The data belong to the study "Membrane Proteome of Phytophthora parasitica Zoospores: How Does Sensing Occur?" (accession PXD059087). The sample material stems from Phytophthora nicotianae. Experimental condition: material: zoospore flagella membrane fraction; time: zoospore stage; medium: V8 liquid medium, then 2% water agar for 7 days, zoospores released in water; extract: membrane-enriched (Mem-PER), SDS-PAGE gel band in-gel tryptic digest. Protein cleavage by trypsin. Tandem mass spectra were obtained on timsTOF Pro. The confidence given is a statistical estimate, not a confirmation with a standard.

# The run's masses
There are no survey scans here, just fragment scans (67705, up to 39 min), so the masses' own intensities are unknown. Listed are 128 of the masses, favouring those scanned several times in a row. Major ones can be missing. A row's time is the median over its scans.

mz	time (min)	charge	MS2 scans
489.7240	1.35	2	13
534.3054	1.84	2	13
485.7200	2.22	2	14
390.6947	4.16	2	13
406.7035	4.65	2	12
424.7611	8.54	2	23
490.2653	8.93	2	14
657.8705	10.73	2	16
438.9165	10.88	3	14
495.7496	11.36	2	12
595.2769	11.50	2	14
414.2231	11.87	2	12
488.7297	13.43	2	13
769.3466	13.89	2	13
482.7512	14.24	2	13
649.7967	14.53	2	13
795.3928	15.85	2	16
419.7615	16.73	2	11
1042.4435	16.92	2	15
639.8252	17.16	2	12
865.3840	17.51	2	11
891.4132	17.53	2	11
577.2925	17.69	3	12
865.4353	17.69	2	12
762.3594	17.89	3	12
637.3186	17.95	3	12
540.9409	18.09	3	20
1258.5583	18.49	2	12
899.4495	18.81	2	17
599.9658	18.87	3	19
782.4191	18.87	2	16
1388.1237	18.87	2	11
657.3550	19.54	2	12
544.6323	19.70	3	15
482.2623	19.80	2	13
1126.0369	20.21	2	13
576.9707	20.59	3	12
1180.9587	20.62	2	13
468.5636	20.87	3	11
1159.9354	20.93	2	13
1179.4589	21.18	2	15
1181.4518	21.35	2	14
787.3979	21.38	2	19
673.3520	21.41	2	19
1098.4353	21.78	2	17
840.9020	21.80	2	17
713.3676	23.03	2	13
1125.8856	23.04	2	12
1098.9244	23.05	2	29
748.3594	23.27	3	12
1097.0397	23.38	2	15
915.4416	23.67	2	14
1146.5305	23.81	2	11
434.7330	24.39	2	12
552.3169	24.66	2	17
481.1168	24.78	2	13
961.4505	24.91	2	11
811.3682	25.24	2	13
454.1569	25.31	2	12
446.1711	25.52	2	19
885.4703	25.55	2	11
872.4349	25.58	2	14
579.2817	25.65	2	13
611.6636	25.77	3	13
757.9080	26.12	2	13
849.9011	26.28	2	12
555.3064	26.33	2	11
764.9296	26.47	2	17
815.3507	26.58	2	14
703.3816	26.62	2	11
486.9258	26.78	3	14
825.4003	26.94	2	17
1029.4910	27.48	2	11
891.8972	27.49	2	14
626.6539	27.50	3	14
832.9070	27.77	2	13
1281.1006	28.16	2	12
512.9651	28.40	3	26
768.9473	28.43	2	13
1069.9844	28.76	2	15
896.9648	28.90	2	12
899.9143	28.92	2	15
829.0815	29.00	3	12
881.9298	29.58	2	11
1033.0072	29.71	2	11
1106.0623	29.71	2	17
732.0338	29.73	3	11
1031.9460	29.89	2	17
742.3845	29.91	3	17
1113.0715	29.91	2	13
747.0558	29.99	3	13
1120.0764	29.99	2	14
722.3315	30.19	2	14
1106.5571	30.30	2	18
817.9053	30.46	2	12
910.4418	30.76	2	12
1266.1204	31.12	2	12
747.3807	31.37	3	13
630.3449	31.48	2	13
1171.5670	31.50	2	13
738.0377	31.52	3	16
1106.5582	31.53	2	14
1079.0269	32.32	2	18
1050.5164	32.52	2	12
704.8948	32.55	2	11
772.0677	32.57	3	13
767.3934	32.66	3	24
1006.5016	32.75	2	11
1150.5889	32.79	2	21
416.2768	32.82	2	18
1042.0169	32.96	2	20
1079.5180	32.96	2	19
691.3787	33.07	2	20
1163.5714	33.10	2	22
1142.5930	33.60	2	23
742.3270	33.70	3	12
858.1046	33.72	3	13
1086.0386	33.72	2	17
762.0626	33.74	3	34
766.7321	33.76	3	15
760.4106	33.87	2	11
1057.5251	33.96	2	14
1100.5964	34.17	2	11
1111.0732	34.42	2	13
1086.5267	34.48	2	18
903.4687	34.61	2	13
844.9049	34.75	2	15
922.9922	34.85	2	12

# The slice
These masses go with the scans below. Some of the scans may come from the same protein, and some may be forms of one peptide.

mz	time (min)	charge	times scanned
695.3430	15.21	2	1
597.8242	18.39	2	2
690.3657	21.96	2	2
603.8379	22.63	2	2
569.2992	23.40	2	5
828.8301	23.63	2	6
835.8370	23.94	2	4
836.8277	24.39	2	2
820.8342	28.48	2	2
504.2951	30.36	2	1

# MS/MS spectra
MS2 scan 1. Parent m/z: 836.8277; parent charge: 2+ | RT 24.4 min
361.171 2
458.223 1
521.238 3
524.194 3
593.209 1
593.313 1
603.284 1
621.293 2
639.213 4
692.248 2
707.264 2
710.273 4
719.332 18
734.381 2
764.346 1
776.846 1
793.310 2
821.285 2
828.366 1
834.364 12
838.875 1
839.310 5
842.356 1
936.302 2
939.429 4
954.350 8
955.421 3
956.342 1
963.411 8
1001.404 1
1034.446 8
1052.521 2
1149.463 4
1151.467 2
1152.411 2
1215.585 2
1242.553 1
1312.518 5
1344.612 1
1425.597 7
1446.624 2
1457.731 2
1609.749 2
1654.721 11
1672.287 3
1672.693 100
Ions assigned:
- y3, 521.238
- b4, 524.194
- b5, 639.213
- b6-18, 692.248
- y5, 719.332
- y12(2+), 793.310
- b7-18, 821.285
- y6, 834.364
- b7, 839.310
- b8-18, 936.302
- y7, 963.411
- y8, 1034.446
- y9, 1149.463
- b10, 1152.411
- y10, 1312.518
- y11, 1425.597
Leading candidate: SC[+57.0215]LM[+31.9898]DAEDPTC[+57.0215]WR (0.90)
Protein: CREG2 protein (AM587_10005310, A0A0W8BWI3)

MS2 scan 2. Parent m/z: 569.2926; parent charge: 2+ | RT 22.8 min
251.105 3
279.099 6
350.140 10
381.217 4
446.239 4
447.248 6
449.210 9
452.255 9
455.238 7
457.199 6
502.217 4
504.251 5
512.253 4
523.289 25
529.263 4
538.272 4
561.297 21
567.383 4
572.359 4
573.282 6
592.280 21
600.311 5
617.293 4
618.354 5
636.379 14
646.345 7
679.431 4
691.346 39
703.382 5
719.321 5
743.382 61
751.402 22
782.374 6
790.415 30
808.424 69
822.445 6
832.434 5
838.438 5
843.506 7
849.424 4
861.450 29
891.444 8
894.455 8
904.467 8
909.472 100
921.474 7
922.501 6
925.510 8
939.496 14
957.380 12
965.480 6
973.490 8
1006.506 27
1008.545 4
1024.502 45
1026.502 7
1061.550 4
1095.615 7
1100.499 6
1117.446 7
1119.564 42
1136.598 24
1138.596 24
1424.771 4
Ions assigned:
- y3, 381.217
- y9-18(2+), 446.239
- y4, 452.255
- y9(2+), 455.238
- b5, 502.217
- y5, 523.289
- y6, 636.379
- y7, 751.402
- y8-18, 790.415
- y8, 808.424
- y9, 909.472
- y10, 1024.502
Leading candidate: LDTGDLAAAYK (0.99)
Protein: anthranilate synthase (L914_00941, W2P578)

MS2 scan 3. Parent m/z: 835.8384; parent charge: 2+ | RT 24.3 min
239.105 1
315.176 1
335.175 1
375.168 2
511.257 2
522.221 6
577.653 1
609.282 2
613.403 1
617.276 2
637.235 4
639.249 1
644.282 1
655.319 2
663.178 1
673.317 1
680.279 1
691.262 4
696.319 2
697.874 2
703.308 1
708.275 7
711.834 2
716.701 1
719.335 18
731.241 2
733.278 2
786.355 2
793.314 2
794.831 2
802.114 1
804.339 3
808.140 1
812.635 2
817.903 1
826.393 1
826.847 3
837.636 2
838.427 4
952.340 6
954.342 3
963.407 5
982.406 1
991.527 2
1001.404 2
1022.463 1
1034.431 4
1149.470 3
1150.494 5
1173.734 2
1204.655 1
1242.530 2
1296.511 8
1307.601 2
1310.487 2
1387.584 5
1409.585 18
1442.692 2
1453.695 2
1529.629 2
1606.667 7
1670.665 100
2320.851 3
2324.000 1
Relative to scan 1, the neutral mass is about 1.98 Da lighter. The peaks in common include that scan's y5, y7, y8 and y9. Moved by the same mass: scan 1's b5 to 637.235.
Ions assigned:
- b3, 375.168
- b5, 637.235
- a6, 680.279
- b6, 708.275
- y5, 719.335
- precursor-18(2+), 826.847
- b8, 952.340
- y7, 963.407
- y8, 1034.431
- y9, 1149.470
- y10, 1296.511
- b11, 1310.487
- y11, 1409.585
- precursor, 1670.665
Leading candidate: SC[+71.0371]LM[+15.9949]DAEDPTC[+57.0215]WR (0.75)
Protein: CREG2 protein (AM587_10005310, A0A0W8BWI3), if the peptide is right

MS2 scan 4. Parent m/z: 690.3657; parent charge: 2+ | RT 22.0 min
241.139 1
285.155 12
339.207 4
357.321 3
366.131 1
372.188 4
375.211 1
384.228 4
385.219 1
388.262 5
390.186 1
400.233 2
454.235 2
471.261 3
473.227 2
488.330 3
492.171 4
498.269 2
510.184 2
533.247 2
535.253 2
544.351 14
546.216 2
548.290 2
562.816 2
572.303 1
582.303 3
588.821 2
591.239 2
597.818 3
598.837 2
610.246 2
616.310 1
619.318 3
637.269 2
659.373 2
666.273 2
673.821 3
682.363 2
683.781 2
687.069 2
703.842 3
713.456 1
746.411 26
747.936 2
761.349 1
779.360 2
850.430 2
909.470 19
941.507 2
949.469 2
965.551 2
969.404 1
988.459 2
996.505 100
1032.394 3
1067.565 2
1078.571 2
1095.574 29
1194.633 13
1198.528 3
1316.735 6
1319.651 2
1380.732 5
Ions assigned:
- b3, 285.155
- int(YSD), 366.131
- b4, 384.228
- y4, 388.262
- b5-17, 454.235
- b5, 471.261
- y6, 544.351
- y11(2+), 548.290
- y12-18(2+), 588.821
- y12(2+), 597.818
- b6-18, 616.310
- y7, 659.373
- y8, 746.411
- y9, 909.470
- y10, 996.505
- y11, 1095.574
- y12, 1194.633
Leading candidate: ANVVSYSDGVGLAK (0.99)
Protein: CREG2 protein (AM587_10005310, A0A0W8BWI3)

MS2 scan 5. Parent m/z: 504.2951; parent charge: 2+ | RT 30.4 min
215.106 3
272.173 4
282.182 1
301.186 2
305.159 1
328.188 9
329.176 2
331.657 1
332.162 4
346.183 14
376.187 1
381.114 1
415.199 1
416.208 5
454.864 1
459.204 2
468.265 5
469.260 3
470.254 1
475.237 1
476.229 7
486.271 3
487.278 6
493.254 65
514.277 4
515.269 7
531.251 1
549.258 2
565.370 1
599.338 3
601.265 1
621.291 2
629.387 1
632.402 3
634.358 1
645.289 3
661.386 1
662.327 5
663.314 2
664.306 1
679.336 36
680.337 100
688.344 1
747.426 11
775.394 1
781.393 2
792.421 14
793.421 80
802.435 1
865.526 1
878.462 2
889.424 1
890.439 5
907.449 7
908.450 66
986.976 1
Ions assigned: none made
Leading candidate: no reliable match

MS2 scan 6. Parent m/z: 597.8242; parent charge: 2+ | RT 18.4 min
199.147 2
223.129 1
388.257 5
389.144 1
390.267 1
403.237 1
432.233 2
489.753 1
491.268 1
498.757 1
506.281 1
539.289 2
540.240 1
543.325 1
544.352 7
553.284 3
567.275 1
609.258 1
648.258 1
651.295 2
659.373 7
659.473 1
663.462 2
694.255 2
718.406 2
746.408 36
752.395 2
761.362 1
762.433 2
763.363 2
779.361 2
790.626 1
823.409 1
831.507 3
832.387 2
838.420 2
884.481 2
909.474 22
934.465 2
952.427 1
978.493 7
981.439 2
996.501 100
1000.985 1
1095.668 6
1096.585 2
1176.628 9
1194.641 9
Against scan 4, this peptide measures about 185.08 Da lighter. Shared peaks include scan 4's y4, y6, y7, y8, y9 and y10. Moved by the same mass: that scan's b4 to 199.147 (b2 here).
Ions assigned:
- b2, 199.147
- y4, 388.257
- y10-18(2+), 489.753
- y10(2+), 498.757
- y11-18(2+), 539.289
- y6, 544.352
- b6, 651.295
- y7, 659.373
- y8, 746.408
- y9, 909.474
- y10-18, 978.493
- y10, 996.501
- precursor, 1194.641
Leading candidate: VVSYSDGVGLAK (0.99)
Protein: CREG2 protein (AM587_10005310, A0A0W8BWI3)

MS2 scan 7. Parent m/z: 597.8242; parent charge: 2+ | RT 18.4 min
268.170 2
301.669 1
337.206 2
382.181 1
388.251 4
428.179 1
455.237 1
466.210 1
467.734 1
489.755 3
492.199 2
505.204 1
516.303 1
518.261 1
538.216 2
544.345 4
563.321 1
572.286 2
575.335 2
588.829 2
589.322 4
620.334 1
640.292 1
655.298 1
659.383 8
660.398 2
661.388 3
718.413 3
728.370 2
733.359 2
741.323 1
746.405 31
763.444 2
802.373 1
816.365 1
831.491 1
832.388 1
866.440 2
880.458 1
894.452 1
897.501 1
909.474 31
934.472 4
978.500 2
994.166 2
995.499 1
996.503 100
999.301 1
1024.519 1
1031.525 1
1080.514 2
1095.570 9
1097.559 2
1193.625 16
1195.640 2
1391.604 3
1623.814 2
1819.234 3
Same precursor as scan 6 and at about the same time. Recurring here: scan 6's y4, y6, y7, y8, y9 and y10.
Ions assigned:
- b3-18, 268.170
- y4, 388.251
- y9(2+), 455.237
- y10-18(2+), 489.755
- b5-18, 518.261
- y6, 544.345
- y7, 659.383
- y8, 746.405
- y9, 909.474
- y10-18, 978.500
- y10, 996.503
- y11, 1095.570
Leading candidate: VVSYSDGVGLAK (0.99)
Protein: CREG2 protein (AM587_10005310, A0A0W8BWI3)

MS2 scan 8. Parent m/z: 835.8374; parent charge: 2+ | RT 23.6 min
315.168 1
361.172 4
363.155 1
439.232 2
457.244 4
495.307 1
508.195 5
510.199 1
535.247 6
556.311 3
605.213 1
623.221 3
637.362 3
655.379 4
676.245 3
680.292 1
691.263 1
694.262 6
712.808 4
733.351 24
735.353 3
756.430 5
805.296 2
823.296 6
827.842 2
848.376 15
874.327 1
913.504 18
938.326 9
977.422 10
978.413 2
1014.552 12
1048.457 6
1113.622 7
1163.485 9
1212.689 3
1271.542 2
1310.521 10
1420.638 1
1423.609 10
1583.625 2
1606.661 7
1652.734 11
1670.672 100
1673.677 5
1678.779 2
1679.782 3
Ions assigned:
- b4, 508.195
- y3, 535.247
- b5-18, 605.213
- b5, 623.221
- b6-18, 676.245
- b6, 694.262
- y5, 733.351
- b7-18, 805.296
- b7, 823.296
- y6, 848.376
- b8-64, 874.327
- b8, 938.326
- y7, 977.422
- y8, 1048.457
- y9, 1163.485
- y10, 1310.521
- y11, 1423.609
- y12, 1583.625
- precursor, 1670.672
Leading candidate: SC[+57.0215]LM[+15.9949]DAEDPTC[+71.0371]WR (0.70)
Protein: CREG2 protein (AM587_10005310, A0A0W8BWI3), if the peptide is right

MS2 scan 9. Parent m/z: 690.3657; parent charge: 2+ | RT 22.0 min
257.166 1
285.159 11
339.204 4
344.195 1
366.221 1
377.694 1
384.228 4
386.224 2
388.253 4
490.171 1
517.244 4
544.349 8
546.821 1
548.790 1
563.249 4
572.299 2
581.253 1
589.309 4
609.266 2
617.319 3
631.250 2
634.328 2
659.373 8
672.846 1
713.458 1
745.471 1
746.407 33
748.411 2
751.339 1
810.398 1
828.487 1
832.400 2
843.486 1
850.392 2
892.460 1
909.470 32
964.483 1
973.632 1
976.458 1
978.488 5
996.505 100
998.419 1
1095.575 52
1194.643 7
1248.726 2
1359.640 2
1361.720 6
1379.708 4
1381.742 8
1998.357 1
The same precursor as scan 4 and at about the same time. Shared peaks include scan 4's y4, y6, y7, y8, y9, y10, y11 and y12.
Ions assigned:
- a3, 257.166
- b3, 285.159
- b4-18, 366.221
- b4, 384.228
- y4, 388.253
- y6, 544.349
- y12-17(2+), 589.309
- b6, 634.328
- y7, 659.373
- y8, 746.407
- y9-17, 892.460
- y9, 909.470
- y10-18, 978.488
- y10, 996.505
- y11, 1095.575
- y12, 1194.643
Leading candidate: ANVVSYSDGVGLAK (0.99)
Protein: CREG2 protein (AM587_10005310, A0A0W8BWI3)

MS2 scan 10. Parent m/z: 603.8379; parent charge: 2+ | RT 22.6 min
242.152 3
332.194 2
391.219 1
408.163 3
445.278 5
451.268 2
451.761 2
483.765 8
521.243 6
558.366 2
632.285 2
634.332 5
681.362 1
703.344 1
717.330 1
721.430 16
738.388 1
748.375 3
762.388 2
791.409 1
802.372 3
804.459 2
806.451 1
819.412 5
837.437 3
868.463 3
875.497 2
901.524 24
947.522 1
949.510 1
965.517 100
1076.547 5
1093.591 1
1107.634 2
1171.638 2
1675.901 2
Ions assigned:
- b2, 242.152
- y3, 332.194
- int(PM[+15.9949]Y), 408.163
- y4, 445.278
- int(PM[+15.9949]YI), 521.243
- y5, 558.366
- b5-17, 632.285
- int(PM[+15.9949]YIL), 634.332
- y6, 721.430
- int(PM[+15.9949]YILN), 748.375
- b6, 762.388
- y7, 868.463
- y8-64, 901.524
- y8, 965.517
- y9-17, 1076.547
- y9, 1093.591
Leading candidate: LQPM[+15.9949]YILNAK (0.99)
Protein: Uncharacterized protein (L914_18551, W2MDC9)

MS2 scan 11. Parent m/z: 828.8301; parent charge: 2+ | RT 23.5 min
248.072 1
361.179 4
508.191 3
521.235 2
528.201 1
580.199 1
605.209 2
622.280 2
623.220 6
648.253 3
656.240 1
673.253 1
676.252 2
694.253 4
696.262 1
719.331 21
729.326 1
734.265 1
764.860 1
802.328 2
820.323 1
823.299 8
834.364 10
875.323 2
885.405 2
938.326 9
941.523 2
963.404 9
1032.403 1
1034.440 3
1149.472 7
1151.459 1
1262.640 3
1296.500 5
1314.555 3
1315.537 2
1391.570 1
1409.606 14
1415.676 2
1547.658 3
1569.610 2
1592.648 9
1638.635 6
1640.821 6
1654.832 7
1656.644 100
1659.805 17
Relative to scan 1, the neutral mass is about 16.00 Da lighter. Shared peaks include that scan's y3, y5, y6, y7, y8 and y9. Shifted by that mass: that scan's b4 to 508.191, b5 to 623.220, b7 to 823.299, y10 to 1296.500, y11 to 1409.606.
Ions assigned:
- b2, 248.072
- b4, 508.191
- y3, 521.235
- b5-18, 605.209
- y4, 622.280
- b5, 623.220
- b6-18, 676.252
- b6, 694.253
- y5, 719.331
- precursor-17(2+), 820.323
- b7, 823.299
- y6, 834.364
- b8, 938.326
- y7, 963.404
- y8, 1034.440
- y9, 1149.472
- y10, 1296.500
- y11-18, 1391.570
- y11, 1409.606
- y12, 1569.610
- precursor, 1656.644
Leading candidate: SC[+57.0215]LM[+15.9949]DAEDPTC[+57.0215]WR (0.99)
Protein: CREG2 protein (AM587_10005310, A0A0W8BWI3)

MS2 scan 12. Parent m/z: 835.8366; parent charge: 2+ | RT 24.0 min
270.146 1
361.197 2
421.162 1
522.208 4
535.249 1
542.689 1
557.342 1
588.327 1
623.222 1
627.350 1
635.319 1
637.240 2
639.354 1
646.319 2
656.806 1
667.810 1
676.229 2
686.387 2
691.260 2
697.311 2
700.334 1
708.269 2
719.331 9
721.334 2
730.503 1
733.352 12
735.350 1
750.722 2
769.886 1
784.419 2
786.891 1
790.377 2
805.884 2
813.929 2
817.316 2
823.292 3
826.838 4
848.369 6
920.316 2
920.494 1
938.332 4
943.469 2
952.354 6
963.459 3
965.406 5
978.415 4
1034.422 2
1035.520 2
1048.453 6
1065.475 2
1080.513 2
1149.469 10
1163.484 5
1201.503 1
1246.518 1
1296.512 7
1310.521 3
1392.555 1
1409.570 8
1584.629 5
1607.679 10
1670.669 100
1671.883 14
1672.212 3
Relative to scan 11, this peptide measures about 14.01 Da heavier. The peaks in common include scan 11's b5, b7 and b8. Moved by the same mass: that scan's y3 to 535.249, y5 to 733.352, y6 to 848.369, y8 to 1048.453, y9 to 1163.484.
Ions assigned:
- y2, 361.197
- y3, 535.249
- b5, 623.222
- y5, 733.352
- b7, 823.292
- precursor-18(2+), 826.838
- y6, 848.369
- b8-18, 920.316
- b8, 938.332
- y8, 1048.453
- y9, 1163.484
- y10-64, 1246.518
- y10, 1310.521
- precursor, 1670.669
Leading candidate: SC[+57.0215]LM[+15.9949]DAEDPTC[+71.0371]WR (0.90)
Protein: CREG2 protein (AM587_10005310, A0A0W8BWI3)

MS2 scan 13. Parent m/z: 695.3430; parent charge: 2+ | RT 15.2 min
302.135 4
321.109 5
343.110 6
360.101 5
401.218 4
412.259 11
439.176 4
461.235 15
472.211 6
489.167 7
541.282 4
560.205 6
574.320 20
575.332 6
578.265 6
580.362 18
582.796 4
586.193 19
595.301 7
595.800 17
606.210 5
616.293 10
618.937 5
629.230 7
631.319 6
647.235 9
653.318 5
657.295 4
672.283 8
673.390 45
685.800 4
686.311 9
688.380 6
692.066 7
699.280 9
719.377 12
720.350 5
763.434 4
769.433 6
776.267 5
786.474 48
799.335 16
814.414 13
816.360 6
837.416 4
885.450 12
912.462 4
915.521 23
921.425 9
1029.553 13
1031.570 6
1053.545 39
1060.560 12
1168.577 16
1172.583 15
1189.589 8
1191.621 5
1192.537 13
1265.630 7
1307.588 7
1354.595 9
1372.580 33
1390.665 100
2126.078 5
Ions assigned:
- b3-18, 343.110
- y4, 461.235
- y5, 574.320
- b5-18, 586.193
- y10(2+), 595.301
- y6, 673.390
- b6-18, 699.280
- y7, 786.474
- b7-17, 799.335
- b7, 816.360
- y8, 915.521
- y9, 1029.553
- y10-17, 1172.583
- y10, 1189.589
Leading candidate: EAC[+57.0215]NEIVIQGEK (0.99)
Protein: PH domain-containing protein (AM587_10015969, A0A0W8DXF2)

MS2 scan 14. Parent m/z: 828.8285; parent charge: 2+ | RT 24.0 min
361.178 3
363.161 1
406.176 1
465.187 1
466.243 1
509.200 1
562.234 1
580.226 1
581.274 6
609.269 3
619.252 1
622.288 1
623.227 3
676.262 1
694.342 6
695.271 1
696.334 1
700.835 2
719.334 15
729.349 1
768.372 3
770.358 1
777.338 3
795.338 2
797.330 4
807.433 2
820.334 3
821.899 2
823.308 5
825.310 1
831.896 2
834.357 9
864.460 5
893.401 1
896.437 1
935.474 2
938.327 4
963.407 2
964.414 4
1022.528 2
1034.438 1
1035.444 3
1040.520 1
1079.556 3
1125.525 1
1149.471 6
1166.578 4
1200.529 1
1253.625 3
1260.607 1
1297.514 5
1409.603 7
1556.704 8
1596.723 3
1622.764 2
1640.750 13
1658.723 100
The same precursor as scan 11 and at about the same time. The peaks in common include that scan's b8, y4, y5, y6, y7, y8, y9 and y11.
Ions assigned:
- y8-17(2+), 509.200
- y4, 622.288
- b5, 623.227
- y5, 719.334
- precursor-17(2+), 820.334
- b7, 823.308
- y6, 834.357
- b8, 938.327
- y7, 963.407
- y8, 1034.438
- y9, 1149.471
- y11, 1409.603
Leading candidate: SC[+57.0215]LM[+15.9949]DAEDPTC[+57.0215]WR (0.99)
Protein: CREG2 protein (AM587_10005310, A0A0W8BWI3)

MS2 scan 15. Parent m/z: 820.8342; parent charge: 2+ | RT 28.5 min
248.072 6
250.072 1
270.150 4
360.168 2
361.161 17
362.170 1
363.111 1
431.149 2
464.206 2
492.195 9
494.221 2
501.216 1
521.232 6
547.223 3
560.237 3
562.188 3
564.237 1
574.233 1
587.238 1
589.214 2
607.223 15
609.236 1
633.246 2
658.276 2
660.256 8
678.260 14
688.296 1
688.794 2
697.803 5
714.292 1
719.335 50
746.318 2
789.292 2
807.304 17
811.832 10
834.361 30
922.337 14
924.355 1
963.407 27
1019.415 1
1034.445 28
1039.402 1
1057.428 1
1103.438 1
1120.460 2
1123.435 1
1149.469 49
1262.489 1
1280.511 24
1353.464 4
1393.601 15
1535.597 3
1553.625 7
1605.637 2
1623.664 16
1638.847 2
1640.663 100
Relative to scan 14, the neutral mass is about 15.99 Da lighter. Recurring here: scan 14's y5, y6, y7, y8 and y9. Shifted by that mass: that scan's b7 to 807.304, b8 to 922.337, y11 to 1393.601.
Ions assigned:
- b2, 248.072
- b3, 361.161
- a4, 464.206
- b4, 492.195
- y3, 521.232
- b5-18, 589.214
- b5, 607.223
- b6-18, 660.256
- b6, 678.260
- y11-18(2+), 688.296
- y11-17(2+), 688.794
- y5, 719.335
- b7-18, 789.292
- b7, 807.304
- precursor-18(2+), 811.832
- y6, 834.361
- b8, 922.337
- y7, 963.407
- y8, 1034.445
- y9, 1149.469
- y10-18, 1262.489
- y10, 1280.511
- y11, 1393.601
- y12-18, 1535.597
- y12, 1553.625
- precursor, 1640.663
Leading candidate: SC[+57.0215]LMDAEDPTC[+57.0215]WR (0.99)
Protein: CREG2 protein (AM587_10005310, A0A0W8BWI3)

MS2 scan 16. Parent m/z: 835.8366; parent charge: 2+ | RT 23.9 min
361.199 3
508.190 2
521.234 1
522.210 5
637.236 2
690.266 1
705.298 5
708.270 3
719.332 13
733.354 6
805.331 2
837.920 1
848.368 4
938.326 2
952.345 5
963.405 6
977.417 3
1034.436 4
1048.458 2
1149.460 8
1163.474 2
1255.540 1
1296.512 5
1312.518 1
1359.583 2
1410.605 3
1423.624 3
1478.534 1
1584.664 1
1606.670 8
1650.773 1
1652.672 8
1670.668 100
Relative to scan 11, this peptide measures about 14.01 Da heavier. Recurring here: scan 11's y3, y5, y7, y8, y9 and y10. Moved by the same mass: scan 11's b4 to 522.210, b5 to 637.236, b6 to 708.270, b8 to 952.345.
Ions assigned:
- y2, 361.199
- y3, 521.234
- b4, 522.210
- b5, 637.236
- b6-18, 690.266
- y11(2+), 705.298
- b6, 708.270
- y5, 719.332
- b8, 952.345
- y7, 963.405
- y8, 1034.436
- y9, 1149.460
- y10, 1296.512
- b12-18, 1478.534
- precursor, 1670.668
Leading candidate: SC[+71.0371]LM[+15.9949]DAEDPTC[+57.0215]WR (0.75)
Protein: CREG2 protein (AM587_10005310, A0A0W8BWI3), if the peptide is right

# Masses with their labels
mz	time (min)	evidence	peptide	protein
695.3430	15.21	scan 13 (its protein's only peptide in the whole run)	EAC[+57.0215]NEIVIQGEK	PH domain-containing protein (A0A0W8DXF2) (rests on one peptide)
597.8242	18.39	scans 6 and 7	VVSYSDGVGLAK	CREG2 protein (A0A0W8BWI3)
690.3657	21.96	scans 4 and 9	ANVVSYSDGVGLAK	CREG2 protein (A0A0W8BWI3)
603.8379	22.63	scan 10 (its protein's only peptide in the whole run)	LQPM[+15.9949]YILNAK	Uncharacterized protein (W2MDC9) (rests on one peptide)
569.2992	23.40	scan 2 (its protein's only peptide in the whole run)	LDTGDLAAAYK	anthranilate synthase (W2P578) (rests on one peptide)
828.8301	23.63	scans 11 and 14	SC[+57.0215]LM[+15.9949]DAEDPTC[+57.0215]WR	CREG2 protein (A0A0W8BWI3)
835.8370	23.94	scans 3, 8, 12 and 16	SC[+57.0215]LM[+15.9949]DAEDPTC[+71.0371]WR	CREG2 protein (A0A0W8BWI3)
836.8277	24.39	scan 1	SC[+57.0215]LM[+31.9898]DAEDPTC[+57.0215]WR	CREG2 protein (A0A0W8BWI3)
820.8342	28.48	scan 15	SC[+57.0215]LMDAEDPTC[+57.0215]WR	CREG2 protein (A0A0W8BWI3)
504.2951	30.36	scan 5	unknown	-

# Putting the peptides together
- Scans 1, 4, 6, 7, 9, 11, 12, 14 and 15: 3 peptides of CREG2 protein (AM587_10005310, A0A0W8BWI3). These scans cover residues 75-88 and 138-150 of its 220 residues. Scans 3, 8 and 16 may belong here too.